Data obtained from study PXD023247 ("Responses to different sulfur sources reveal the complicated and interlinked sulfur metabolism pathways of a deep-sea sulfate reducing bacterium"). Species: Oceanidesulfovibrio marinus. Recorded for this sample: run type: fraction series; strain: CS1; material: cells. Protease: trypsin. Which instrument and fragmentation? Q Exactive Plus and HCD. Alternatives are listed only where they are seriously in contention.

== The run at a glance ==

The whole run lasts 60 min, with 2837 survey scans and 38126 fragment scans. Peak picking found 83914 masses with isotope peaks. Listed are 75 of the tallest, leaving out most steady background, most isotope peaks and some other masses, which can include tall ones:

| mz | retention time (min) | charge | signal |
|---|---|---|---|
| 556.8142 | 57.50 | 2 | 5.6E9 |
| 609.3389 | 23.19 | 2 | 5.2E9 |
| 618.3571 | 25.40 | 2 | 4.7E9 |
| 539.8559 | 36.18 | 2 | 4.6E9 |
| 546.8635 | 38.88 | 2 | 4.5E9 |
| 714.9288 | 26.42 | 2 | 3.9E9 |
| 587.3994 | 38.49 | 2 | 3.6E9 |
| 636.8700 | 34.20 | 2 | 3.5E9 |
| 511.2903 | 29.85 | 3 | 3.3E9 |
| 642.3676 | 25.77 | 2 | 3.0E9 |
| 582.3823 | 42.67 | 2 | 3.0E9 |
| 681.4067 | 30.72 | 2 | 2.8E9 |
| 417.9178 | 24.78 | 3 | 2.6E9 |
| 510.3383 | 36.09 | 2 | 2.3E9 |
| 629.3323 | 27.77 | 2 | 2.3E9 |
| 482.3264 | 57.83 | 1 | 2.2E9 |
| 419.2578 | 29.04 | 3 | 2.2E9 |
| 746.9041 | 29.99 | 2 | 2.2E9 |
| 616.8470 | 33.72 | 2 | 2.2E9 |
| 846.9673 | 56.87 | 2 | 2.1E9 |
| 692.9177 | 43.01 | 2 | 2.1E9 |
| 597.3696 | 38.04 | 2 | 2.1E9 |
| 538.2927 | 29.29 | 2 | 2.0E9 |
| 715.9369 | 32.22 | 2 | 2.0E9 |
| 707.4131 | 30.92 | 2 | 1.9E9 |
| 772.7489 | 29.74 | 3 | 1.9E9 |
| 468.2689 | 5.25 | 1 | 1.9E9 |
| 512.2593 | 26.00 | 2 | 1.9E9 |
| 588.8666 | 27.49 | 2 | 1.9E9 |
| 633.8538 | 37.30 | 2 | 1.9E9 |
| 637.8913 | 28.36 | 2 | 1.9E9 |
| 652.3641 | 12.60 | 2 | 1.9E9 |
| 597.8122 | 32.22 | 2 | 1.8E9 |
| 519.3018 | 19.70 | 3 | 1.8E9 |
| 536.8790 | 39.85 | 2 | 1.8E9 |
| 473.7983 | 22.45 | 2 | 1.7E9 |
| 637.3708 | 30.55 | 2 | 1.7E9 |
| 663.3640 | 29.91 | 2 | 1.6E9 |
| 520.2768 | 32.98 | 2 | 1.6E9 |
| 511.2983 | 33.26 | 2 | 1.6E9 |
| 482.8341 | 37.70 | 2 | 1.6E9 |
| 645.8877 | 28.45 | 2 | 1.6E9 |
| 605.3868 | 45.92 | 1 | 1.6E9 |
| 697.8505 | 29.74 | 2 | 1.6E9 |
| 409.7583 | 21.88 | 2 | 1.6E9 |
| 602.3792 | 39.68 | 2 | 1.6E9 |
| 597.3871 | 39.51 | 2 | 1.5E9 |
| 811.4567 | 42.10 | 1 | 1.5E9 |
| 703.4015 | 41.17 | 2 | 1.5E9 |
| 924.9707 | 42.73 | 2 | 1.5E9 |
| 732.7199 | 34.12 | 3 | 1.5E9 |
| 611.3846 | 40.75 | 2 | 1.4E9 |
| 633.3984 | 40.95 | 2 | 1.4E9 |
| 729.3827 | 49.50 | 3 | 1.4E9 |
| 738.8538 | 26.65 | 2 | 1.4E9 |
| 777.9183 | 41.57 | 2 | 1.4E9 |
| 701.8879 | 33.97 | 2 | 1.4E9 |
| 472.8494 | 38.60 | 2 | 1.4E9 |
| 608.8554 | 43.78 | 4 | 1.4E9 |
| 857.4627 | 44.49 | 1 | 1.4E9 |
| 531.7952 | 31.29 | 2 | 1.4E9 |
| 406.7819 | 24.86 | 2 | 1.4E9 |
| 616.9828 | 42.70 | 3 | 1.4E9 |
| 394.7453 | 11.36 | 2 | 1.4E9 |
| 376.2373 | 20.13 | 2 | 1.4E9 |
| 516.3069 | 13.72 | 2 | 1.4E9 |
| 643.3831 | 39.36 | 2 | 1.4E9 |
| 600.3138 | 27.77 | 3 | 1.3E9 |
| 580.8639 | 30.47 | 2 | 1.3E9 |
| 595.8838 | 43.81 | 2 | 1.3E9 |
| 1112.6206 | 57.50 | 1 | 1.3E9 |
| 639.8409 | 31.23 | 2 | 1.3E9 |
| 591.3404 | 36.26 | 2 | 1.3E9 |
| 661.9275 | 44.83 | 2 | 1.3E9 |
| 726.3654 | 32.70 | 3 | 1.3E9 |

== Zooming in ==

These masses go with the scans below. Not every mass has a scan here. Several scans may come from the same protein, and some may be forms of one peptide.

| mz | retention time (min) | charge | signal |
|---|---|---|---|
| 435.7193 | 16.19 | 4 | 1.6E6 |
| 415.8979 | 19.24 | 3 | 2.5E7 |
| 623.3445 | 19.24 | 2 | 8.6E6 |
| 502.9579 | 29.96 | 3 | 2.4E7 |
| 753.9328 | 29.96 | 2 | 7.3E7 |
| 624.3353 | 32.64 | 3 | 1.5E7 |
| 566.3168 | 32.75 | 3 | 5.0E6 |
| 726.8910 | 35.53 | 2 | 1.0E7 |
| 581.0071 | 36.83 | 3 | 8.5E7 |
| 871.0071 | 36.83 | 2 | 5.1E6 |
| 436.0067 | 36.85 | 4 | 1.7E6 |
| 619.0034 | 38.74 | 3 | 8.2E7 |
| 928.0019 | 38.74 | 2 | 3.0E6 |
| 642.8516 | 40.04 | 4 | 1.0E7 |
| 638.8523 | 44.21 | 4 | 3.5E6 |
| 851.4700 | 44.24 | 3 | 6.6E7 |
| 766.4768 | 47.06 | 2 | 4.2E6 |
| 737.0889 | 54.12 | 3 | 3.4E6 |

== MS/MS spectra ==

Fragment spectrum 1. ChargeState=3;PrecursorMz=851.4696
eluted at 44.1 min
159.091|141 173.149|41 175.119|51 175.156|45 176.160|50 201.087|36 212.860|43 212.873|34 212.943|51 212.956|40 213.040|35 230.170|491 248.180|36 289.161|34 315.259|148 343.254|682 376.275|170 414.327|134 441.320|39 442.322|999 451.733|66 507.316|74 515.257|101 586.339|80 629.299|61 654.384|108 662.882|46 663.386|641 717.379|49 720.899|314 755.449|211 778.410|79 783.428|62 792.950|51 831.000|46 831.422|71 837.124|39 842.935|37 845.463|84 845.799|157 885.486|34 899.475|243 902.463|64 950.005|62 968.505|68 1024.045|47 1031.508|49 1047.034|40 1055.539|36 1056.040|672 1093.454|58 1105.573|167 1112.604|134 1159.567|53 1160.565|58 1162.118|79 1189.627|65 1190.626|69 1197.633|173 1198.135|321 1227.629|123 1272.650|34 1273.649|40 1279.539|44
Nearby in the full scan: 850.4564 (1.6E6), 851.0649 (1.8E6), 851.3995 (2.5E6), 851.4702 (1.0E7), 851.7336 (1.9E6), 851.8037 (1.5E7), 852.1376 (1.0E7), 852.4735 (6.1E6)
Explained peaks:
intact tag 230.170
a1 315.259
b1 343.254
y1 376.275
a2 414.327
b2 442.322
y2 507.316
y3 654.384
y7++ 663.386
y8++ 720.899
b5 755.449
y9++ 778.410
y4 783.428
b10++ 792.950
y10++ 842.935
precursor-H2O+++ 845.463
precursor-H2O+++ isotope 845.799
b12++ 885.486
y11++ 899.475
b13++ 950.005
y6 968.505
y14-H2O++ 1047.034
y14++ 1056.040
y15++ 1105.573
b8 1112.604
b9 1227.629
Plausible peptides:
* [+229.1629]-LVPTDIEDDK[+229.1629]GQEFMK[+229.1629]: confident
Probably co-isolated: [+229.1629]-GLGEMNAEQLWDTTM[+15.9949]NPENR, charge 3, m/z 851.07; its peaks: y1 175.119, y2 289.161, y4 515.257, b4 586.339, y5 629.299, b5 717.379, b6 831.422, b7 902.463, b8 1031.508, y9 1093.454, b9 1159.567, b10 1272.650, y10 1279.539

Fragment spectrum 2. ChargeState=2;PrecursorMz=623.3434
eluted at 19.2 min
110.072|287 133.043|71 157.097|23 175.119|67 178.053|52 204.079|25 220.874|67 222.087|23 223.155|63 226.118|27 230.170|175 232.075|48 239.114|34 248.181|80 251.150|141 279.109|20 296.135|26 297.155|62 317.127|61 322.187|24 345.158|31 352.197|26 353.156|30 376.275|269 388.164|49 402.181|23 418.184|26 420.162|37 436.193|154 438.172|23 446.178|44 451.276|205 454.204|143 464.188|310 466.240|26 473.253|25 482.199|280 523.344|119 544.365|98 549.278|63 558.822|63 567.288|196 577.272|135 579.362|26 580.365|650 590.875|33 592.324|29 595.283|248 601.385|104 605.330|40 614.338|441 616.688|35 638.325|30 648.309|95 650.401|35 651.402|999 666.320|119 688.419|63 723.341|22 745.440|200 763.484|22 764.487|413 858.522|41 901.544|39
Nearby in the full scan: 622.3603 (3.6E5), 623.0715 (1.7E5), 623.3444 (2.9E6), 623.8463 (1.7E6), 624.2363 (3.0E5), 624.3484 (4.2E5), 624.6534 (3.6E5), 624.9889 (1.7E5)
Explained peaks:
Imm-H 110.072
internal-HL-CO 223.155
intact tag 230.170
internal-TH 239.114
internal-HL 251.150
internal-GTH 296.135
internal-HLA 322.187
internal-THL 352.197
internal-GGTH 353.156
y1 376.275
y6++ 451.276
a5 454.204
b5-H2O 464.188
b5 482.199
y2 523.344
y9++ 558.822
a6 567.288
b6-H2O 577.272
y3 580.365
b6 595.283
precursor-H2O++ 614.338
a7 638.325
b7-H2O 648.309
y4 651.402
b7 666.320
b8 723.341
y5 764.487
y6 901.544
Plausible peptides:
* EGGTHLAGFK[+229.1629]: confident

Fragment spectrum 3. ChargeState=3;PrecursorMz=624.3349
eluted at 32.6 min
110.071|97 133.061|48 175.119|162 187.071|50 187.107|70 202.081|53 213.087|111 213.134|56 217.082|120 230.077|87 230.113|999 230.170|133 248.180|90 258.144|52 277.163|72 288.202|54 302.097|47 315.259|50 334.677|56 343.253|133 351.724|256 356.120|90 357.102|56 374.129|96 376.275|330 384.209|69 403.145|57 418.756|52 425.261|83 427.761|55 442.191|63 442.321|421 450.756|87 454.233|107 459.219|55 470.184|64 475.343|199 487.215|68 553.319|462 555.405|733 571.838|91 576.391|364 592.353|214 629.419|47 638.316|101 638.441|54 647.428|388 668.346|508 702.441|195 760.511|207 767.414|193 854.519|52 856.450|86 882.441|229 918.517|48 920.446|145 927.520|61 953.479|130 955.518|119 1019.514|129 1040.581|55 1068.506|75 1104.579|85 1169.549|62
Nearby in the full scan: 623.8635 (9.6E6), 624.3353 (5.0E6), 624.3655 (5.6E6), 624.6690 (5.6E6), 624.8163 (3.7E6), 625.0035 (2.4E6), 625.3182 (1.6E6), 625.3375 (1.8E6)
Explained peaks:
Imm-H 110.071
y1 175.119
internal-DA 187.071
y3++ 213.134
internal-TD 217.082
intact tag 230.170
y5++ 277.163
y2 288.202
internal-DAD 302.097
a1 315.259
y6++ 334.677
b1 343.253
y7++ 384.209
internal-TDAD 403.145
y3 425.261
b2 442.321
y5 553.319
b3 555.405
b4-CH4SO 638.441
y6 668.346
b4 702.441
y7 767.414
b6-CH4SO 854.519
y8 882.441
b6 918.517
y9 953.479
b8-CH4SO 1040.581
y10 1068.506
b8 1104.579
y11 1169.549
Plausible peptides:
* [+229.1629]-IVIM[+15.9949]TDADVDGAHIR: confident

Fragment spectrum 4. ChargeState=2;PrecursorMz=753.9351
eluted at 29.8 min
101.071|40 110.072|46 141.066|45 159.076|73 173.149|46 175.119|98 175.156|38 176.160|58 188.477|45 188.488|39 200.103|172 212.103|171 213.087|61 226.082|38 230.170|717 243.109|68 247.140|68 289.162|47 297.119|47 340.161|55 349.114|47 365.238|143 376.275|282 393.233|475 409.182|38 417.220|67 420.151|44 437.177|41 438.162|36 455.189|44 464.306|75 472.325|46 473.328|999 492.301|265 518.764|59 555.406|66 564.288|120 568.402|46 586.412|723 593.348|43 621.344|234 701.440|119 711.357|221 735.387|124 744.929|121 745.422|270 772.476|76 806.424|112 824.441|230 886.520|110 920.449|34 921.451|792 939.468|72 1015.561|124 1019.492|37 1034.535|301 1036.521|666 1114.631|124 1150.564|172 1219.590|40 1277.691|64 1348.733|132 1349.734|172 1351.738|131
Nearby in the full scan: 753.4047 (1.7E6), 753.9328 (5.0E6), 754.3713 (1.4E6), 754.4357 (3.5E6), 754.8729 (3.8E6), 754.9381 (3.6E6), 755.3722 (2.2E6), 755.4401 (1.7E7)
Explained peaks:
intact tag 230.170
a1 365.238
y1 376.275
b1 393.233
a2 464.306
y2 473.328
b2 492.301
y3-H2O 568.402
y3 586.412
a3 593.348
b3 621.344
y4 701.440
b4 735.387
precursor-H2O++ 744.929
precursor-NH3++ 745.422
y5 772.476
b5 806.424
y6 886.520
b6 921.451
y7 1015.561
b7 1034.535
y8 1114.631
Plausible peptides:
* [+229.1629]-YVENADLPK[+229.1629]: confident

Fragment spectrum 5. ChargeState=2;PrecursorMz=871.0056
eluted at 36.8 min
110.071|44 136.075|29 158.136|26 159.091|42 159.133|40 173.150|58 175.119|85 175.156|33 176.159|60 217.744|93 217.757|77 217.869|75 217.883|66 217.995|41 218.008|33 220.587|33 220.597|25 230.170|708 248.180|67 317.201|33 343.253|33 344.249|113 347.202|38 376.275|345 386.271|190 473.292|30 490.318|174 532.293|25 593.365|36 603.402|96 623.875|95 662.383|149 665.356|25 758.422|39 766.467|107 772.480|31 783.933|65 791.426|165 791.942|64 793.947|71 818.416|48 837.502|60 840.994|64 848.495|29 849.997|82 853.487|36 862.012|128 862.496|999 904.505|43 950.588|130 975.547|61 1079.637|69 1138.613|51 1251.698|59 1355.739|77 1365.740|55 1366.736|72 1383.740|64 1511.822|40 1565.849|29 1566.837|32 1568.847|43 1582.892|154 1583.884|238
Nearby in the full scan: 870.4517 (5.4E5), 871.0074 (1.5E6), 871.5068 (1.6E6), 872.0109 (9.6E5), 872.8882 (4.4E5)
Explained peaks:
Imm-Y 136.075
intact tag 230.170
y1 376.275
b1 386.271
y2-NH3 473.292
y2 490.318
y3 603.402
b3 662.383
y4 766.467
b4 791.426
y5 837.502
precursor-NH3++ 862.496
b5 904.505
y6 950.588
b6 975.547
y7 1079.637
b7 1138.613
b8 1251.698
y9 1355.739
b9 1365.740
b9 isotope 1366.736
Plausible peptides:
* [+229.1629]-RFEELAYLNK[+229.1629]: confident

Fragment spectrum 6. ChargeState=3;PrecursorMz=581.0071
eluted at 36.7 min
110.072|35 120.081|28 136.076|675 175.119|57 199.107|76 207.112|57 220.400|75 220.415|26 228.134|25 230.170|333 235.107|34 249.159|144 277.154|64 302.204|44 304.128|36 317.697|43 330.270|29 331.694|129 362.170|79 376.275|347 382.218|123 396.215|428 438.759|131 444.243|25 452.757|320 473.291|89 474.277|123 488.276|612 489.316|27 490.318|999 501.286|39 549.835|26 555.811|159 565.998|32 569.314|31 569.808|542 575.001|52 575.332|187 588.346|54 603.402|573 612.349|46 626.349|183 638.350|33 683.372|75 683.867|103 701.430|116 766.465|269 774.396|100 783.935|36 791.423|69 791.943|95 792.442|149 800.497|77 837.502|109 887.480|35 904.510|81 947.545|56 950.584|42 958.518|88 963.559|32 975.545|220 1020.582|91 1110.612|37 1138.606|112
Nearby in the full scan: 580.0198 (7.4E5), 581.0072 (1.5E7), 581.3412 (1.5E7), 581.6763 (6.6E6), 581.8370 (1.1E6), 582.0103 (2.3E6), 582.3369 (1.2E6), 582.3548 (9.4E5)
Same neutral mass as scan 5, at another charge and at about the same time. Shared peaks include that scan's b6, b7, y1, y2, y3, y4, y5 and y6.
Explained peaks:
Imm-F 120.081
Imm-Y 136.076
internal-AY-CO 207.112
internal-LN 228.134
intact tag 230.170
internal-AY 235.107
internal-YL-CO 249.159
internal-YL 277.154
y3++ 302.204
b3++ 331.694
y1 376.275
b4++ 396.215
b5-NH3++ 444.243
b5++ 452.757
y2-NH3 473.291
b6++ 488.276
y2 490.318
b7++ 569.808
precursor-H2O+++ 575.001
precursor-NH3+++ 575.332
y3 603.402
b8++ 626.349
b9++ 683.372
y4 766.465
b4-NH3 774.396
b4 791.423
y5 837.502
b5-NH3 887.480
b5 904.510
a6 947.545
y6 950.584
b6-NH3 958.518
b6 975.545
a7 1110.612
b7 1138.606
Plausible peptides:
* [+229.1629]-RFEELAYLNK[+229.1629]: confident

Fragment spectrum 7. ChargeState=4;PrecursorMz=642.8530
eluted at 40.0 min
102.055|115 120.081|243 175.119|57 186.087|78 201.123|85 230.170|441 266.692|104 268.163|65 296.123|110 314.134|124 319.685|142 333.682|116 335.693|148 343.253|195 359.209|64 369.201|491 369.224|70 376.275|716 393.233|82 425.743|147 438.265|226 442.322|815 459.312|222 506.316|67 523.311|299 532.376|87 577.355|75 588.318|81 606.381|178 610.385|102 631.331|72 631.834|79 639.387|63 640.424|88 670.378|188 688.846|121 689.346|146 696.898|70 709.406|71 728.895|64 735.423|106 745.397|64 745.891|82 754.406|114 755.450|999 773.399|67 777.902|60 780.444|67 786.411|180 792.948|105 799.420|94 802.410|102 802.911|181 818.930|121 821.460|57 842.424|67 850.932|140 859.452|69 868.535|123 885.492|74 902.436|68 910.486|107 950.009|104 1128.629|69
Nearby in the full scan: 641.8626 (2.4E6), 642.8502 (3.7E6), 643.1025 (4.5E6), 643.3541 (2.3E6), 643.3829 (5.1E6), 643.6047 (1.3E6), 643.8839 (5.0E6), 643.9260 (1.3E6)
Relative to scan 1, this peptide measures about 16.00 Da heavier. Recurring here: that scan's b1, b2, b5, b10++, b12++, b13++ and y1. Shifted by that mass, divided by the ion's charge: scan 1's y2 to 523.311, y3 to 670.378, y4 to 799.420, y8++ to 728.895, y9++ to 786.411.
Explained peaks:
Imm-E 102.055
Imm-F 120.081
internal-GQ 186.087
intact tag 230.170
internal-PTD-H2O 296.123
internal-PTD 314.134
y3++ 335.693
b1 343.253
y1 376.275
b2 442.322
y2-CH4SO 459.312
y2 523.311
internal-DDK[+229.1629] 588.318
y3-CH4SO 606.381
b4 640.424
y3 670.378
y8-CH4SO++ 696.898
y8++ 728.895
y4-CH4SO 735.423
y9-CH4SO++ 754.406
b5 755.450
y9-NH3++ 777.902
y9++ 786.411
b10++ 792.948
y4 799.420
y10-CH4SO++ 818.930
b11++ 821.460
y10-NH3++ 842.424
y10++ 850.932
b6 868.535
b12++ 885.492
b13++ 950.009
Plausible peptides:
* [+229.1629]-LVPTDIEDDK[+229.1629]GQEFM[+15.9949]K[+229.1629]: confident
Probably co-isolated: [+229.1629]-YLAFADK[+229.1629], charge 2, m/z 643.38; its peaks: b2 506.316, b3 577.355, y4 709.406, y5 780.444, b6 910.486

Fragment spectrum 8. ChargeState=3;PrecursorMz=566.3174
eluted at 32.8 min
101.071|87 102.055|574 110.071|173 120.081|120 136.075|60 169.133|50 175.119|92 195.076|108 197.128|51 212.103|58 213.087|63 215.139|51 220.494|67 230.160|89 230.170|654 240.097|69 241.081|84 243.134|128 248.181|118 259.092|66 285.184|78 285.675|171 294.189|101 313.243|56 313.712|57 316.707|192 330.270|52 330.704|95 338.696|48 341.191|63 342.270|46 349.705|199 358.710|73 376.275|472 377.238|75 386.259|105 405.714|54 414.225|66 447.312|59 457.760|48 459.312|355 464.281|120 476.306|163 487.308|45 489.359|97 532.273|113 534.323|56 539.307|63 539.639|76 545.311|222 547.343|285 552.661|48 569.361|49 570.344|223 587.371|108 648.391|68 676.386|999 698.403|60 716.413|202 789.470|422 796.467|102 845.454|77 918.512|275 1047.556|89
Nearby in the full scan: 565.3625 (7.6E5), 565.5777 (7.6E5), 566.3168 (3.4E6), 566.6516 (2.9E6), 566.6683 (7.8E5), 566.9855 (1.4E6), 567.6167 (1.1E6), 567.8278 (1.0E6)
Explained peaks:
Imm-E 102.055
Imm-F 120.081
intact tag 230.170
y3-NH3++ 285.675
y3++ 294.189
y4-H2O++ 349.705
y4++ 358.710
y1 376.275
y5-H2O++ 414.225
y3-H2O 569.361
y3-NH3 570.344
y3 587.371
y4-H2O 698.403
y4 716.413
y5 845.454
Plausible peptides:
* [+229.1629]-LNTFFEENPK[+229.1629]: fairly confident

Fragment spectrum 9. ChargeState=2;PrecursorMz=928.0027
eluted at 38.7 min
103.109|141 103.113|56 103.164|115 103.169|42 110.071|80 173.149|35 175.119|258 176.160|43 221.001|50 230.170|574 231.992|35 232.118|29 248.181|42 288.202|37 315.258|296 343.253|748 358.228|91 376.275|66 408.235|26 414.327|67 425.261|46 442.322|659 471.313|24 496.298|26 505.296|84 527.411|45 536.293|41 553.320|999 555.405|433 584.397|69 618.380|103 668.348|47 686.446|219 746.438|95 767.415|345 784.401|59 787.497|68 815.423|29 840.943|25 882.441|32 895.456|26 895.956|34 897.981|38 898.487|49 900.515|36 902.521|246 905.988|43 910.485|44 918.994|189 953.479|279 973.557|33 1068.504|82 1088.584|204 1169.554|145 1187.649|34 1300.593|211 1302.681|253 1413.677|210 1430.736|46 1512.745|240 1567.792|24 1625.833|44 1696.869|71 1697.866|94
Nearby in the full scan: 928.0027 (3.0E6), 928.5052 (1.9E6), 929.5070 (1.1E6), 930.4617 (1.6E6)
Relative to scan 3, the neutral mass is about 15.99 Da lighter. Recurring here: that scan's y3, y5, y6, y7, y8, y9, y10 and y11. Shifted by that mass: that scan's b4 to 686.446, b6 to 902.521, b8 to 1088.584.
Explained peaks:
Imm-H 110.071
y1 175.119
intact tag 230.170
y2 288.202
a1 315.258
b1 343.253
y3-NH3 408.235
a2 414.327
y3 425.261
b2 442.322
y4 496.298
a3 527.411
y5-NH3 536.293
y5 553.320
b3 555.405
y6 668.348
b4 686.446
y7 767.415
b13++ 784.401
b5 787.497
b14++ 840.943
y8 882.441
b6 902.521
precursor-H2O++ 918.994
y9 953.479
b7 973.557
y10 1068.504
b8 1088.584
y11 1169.554
b9 1187.649
y12 1300.593
b10 1302.681
y13 1413.677
b12 1430.736
y14 1512.745
b13 1567.792
Plausible peptides:
* [+229.1629]-IVIMTDADVDGAHIR: confident

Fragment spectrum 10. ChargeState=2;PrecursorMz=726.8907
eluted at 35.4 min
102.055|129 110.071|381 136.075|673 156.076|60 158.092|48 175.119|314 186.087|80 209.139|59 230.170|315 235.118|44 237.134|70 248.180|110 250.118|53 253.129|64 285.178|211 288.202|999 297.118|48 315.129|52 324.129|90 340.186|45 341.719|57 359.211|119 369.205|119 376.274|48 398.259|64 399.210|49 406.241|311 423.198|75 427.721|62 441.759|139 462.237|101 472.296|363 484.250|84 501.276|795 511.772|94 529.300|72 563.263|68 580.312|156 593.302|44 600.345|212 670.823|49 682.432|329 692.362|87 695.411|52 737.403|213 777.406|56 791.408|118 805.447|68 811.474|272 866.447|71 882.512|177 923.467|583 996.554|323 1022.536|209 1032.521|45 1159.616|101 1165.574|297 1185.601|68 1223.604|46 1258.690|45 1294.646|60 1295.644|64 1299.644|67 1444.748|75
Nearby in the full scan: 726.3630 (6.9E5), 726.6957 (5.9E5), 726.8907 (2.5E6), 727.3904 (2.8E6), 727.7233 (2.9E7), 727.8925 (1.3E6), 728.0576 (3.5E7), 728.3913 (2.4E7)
Explained peaks:
Imm-Y 136.075
y1-NH3 158.092
y1 175.119
intact tag 230.170
y2 288.202
b2 398.259
b3 529.300
b4 692.362
b5 805.447
b9 1165.574
Plausible peptides:
* [+229.1629]-PAMYIGSTDIR: confident

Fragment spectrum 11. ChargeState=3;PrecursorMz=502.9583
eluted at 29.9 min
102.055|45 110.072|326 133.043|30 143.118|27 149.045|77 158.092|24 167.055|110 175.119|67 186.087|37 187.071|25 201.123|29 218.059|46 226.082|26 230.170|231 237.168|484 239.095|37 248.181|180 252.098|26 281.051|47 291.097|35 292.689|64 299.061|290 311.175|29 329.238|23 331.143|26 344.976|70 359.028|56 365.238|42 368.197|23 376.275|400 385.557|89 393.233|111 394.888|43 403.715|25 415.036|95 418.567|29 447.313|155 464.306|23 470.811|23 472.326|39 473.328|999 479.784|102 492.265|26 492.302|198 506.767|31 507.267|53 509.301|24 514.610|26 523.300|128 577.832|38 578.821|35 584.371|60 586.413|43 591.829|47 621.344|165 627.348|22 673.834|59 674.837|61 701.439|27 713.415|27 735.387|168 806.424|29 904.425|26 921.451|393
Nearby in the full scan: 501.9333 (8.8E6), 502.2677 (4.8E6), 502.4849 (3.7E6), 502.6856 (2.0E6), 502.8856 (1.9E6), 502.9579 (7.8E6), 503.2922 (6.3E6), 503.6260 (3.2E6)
The same neutral mass as scan 4, in a different charge state and at about the same time. Recurring here: scan 4's b3, b4, b5, b6, y1, y2, y3 and y4.
Explained peaks:
Imm-E 102.055
internal-NA-CO 158.092
internal-NA 186.087
internal-AD 187.071
intact tag 230.170
y2++ 237.168
a1 365.238
y1 376.275
b1 393.233
a2 464.306
y2 473.328
b2 492.302
y3 586.413
b3 621.344
y4 701.439
b4 735.387
b5 806.424
b6-NH3 904.425
b6 921.451
Plausible peptides:
* [+229.1629]-YVENADLPK[+229.1629]: confident

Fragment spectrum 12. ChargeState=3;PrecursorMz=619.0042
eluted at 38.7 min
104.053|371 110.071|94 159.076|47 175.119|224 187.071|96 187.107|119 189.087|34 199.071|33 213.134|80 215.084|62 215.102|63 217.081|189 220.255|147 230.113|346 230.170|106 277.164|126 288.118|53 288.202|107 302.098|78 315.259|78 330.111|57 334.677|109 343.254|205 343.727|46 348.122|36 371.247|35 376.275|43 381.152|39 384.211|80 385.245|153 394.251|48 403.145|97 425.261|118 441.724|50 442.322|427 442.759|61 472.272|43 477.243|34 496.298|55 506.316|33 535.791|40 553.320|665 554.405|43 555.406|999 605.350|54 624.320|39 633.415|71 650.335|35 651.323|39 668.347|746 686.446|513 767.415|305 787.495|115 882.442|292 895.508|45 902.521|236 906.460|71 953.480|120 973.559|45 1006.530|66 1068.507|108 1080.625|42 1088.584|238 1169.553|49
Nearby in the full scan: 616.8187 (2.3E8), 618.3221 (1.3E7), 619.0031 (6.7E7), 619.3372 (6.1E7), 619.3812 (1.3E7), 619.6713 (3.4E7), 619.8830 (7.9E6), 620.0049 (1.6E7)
Same neutral mass as scan 9, in a different charge state and at about the same time. Recurring here: that scan's y4, y5, y6, y7, y8, y9, y10 and y11.
Explained peaks:
Imm-M 104.053
Imm-H 110.071
internal-DA-CO 159.076
y1 175.119
internal-DA 187.071
internal-DV-CO 187.107
internal-TD-CO 189.087
internal-TD-H2O 199.071
y3++ 213.134
internal-DV 215.102
internal-TD 217.081
intact tag 230.170
y5++ 277.164
internal-TDA 288.118
y2 288.202
internal-DAD 302.098
a1 315.259
internal-MTD-H2O 330.111
y6++ 334.677
b1 343.254
internal-MTD 348.122
internal-DGAH 381.152
y7++ 384.211
internal-TDAD 403.145
y3 425.261
y8++ 441.724
b2 442.322
y9++ 477.243
y4 496.298
y5 553.320
b3 555.406
y6-H2O 650.335
y6-NH3 651.323
y6 668.347
b4 686.446
y7 767.415
b5 787.495
y8 882.442
b6 902.521
y9 953.480
b7 973.559
y10 1068.507
b8 1088.584
y11 1169.553
Plausible peptides:
* [+229.1629]-IVIMTDADVDGAHIR: confident

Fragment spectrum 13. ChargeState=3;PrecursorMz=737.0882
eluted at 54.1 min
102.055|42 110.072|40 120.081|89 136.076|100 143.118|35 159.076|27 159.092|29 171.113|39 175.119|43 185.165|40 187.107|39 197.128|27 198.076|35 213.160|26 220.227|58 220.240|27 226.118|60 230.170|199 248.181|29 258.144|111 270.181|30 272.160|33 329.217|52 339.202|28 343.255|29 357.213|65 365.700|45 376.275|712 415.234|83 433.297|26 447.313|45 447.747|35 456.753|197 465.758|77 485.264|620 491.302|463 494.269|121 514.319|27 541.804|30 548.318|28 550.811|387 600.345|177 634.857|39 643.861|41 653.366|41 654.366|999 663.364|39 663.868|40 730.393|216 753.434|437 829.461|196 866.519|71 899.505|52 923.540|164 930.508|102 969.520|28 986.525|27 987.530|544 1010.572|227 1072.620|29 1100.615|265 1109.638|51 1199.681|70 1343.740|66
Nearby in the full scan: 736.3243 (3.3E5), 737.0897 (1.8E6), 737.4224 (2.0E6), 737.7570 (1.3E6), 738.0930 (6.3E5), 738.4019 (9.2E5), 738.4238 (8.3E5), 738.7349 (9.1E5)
Explained peaks:
Imm-E 102.055
Imm-Y 136.076
internal-GL-CO 143.118
internal-TG 159.076
internal-GL 171.113
internal-LV-CO 185.165
internal-VS 187.107
internal-LV 213.160
intact tag 230.170
internal-VTG 258.144
internal-GLV 270.181
internal-TGL 272.160
b1 343.255
internal-GLVS 357.213
y1 376.275
y2 491.302
b3 514.319
y3 654.366
b5 730.393
y4 753.434
b6 829.461
y5 866.519
y6 923.540
b7 930.508
b8-H2O 969.520
b8 987.530
y7 1010.572
a9 1072.620
b9 1100.615
y8 1109.638
b10 1199.681
b12 1343.740
Plausible peptides:
* [+229.1629]-LGNSEVTGLVSGLVYDK[+229.1629]: confident

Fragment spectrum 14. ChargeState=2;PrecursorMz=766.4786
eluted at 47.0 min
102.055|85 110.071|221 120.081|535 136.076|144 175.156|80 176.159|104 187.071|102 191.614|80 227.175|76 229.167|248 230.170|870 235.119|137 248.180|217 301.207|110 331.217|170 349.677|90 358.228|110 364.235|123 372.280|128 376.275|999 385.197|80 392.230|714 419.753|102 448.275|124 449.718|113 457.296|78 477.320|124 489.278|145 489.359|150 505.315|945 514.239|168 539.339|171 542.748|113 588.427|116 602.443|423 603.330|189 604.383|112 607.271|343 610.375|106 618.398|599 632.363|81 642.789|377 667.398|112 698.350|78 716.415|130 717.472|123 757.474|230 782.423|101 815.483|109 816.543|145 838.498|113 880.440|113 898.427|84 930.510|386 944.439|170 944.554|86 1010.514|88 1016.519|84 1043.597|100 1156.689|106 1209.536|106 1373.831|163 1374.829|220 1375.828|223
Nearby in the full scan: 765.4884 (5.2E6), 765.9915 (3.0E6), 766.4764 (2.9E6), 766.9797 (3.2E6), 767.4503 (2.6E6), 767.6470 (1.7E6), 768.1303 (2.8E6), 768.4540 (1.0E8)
Explained peaks:
intact tag 230.170
b1 331.217
y1 376.275
y2 489.359
y3 602.443
b4 603.330
b5 716.415
y4 717.472
precursor-H2O++ 757.474
b6 815.483
y5 816.543
b7 930.510
b8 1043.597
b9 1156.689
Plausible peptides:
* [+229.1629]-TGSQIVDLLK[+229.1629]: confident

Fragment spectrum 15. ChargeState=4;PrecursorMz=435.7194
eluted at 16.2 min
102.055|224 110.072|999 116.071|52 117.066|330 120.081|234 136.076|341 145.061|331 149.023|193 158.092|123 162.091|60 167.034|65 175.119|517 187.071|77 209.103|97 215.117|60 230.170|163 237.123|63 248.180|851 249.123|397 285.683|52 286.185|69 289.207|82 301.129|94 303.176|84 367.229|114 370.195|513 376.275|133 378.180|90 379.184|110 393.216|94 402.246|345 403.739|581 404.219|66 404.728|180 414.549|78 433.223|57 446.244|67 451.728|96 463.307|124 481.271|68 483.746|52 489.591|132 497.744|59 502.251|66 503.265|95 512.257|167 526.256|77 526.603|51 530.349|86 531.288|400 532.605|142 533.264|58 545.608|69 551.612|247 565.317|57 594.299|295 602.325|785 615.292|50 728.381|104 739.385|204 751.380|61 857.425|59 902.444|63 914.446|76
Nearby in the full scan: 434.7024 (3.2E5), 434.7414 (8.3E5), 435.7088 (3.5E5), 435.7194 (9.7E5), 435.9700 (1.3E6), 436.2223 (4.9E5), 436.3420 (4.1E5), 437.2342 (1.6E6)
Explained peaks:
Imm-E 102.055
Imm-H 110.072
Imm-F 120.081
Imm-Y 136.076
y1-NH3 158.092
y1 175.119
internal-GE 187.071
internal-HA 209.103
intact tag 230.170
internal-FT 249.123
a1 289.207
internal-YH 301.129
y7++ 370.195
y4 402.246
y8++ 451.728
y9++ 502.251
b3 503.265
y5 531.288
y6 602.325
y7 739.385
y8 902.444
Plausible peptides:
* [+229.1629]-SGESFTYHAEGGIR: confident

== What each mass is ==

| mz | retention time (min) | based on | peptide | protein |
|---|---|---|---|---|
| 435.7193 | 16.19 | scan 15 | [+229.1629]-SGESFTYHAEGGIR | gyrB |
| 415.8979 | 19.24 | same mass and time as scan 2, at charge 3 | EGGTHLAGFK[+229.1629] | gyrB |
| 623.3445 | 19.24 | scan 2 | EGGTHLAGFK[+229.1629] | gyrB |
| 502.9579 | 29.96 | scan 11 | [+229.1629]-YVENADLPK[+229.1629] | gyrB |
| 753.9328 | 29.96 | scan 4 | [+229.1629]-YVENADLPK[+229.1629] | gyrB |
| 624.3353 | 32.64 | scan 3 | [+229.1629]-IVIM[+15.9949]TDADVDGAHIR | gyrB |
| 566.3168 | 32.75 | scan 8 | [+229.1629]-LNTFFEENPK[+229.1629] | gyrB |
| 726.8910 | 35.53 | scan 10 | [+229.1629]-PAMYIGSTDIR | gyrB |
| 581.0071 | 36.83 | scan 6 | [+229.1629]-RFEELAYLNK[+229.1629] | gyrB |
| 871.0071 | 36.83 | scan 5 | [+229.1629]-RFEELAYLNK[+229.1629] | gyrB |
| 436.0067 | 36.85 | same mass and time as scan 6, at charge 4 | [+229.1629]-RFEELAYLNK[+229.1629] | gyrB |
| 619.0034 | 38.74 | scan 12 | [+229.1629]-IVIMTDADVDGAHIR | gyrB |
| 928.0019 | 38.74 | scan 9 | [+229.1629]-IVIMTDADVDGAHIR | gyrB |
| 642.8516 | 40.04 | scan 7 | [+229.1629]-LVPTDIEDDK[+229.1629]GQEFM[+15.9949]K[+229.1629] | gyrB |
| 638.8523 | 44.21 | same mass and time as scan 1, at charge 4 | [+229.1629]-LVPTDIEDDK[+229.1629]GQEFMK[+229.1629] | gyrB |
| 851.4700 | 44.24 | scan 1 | [+229.1629]-LVPTDIEDDK[+229.1629]GQEFMK[+229.1629] | gyrB |
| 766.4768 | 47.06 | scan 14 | [+229.1629]-TGSQIVDLLK[+229.1629] | gyrB |
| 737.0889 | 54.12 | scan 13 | [+229.1629]-LGNSEVTGLVSGLVYDK[+229.1629] | gyrB |

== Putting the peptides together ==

- Scans 1, 2, 3, 4, 5, 6, 7, 8, 9, 10, 11, 12, 13, 14 and 15: 10 peptides of DNA gyrase subunit B (gyrB, A0A6P1ZNB8). These scans cover residues 26-36, 191-200, 211-224, 277-286, 296-304, 340-366, 493-507, 575-584 and 616-631 of its 799 residues.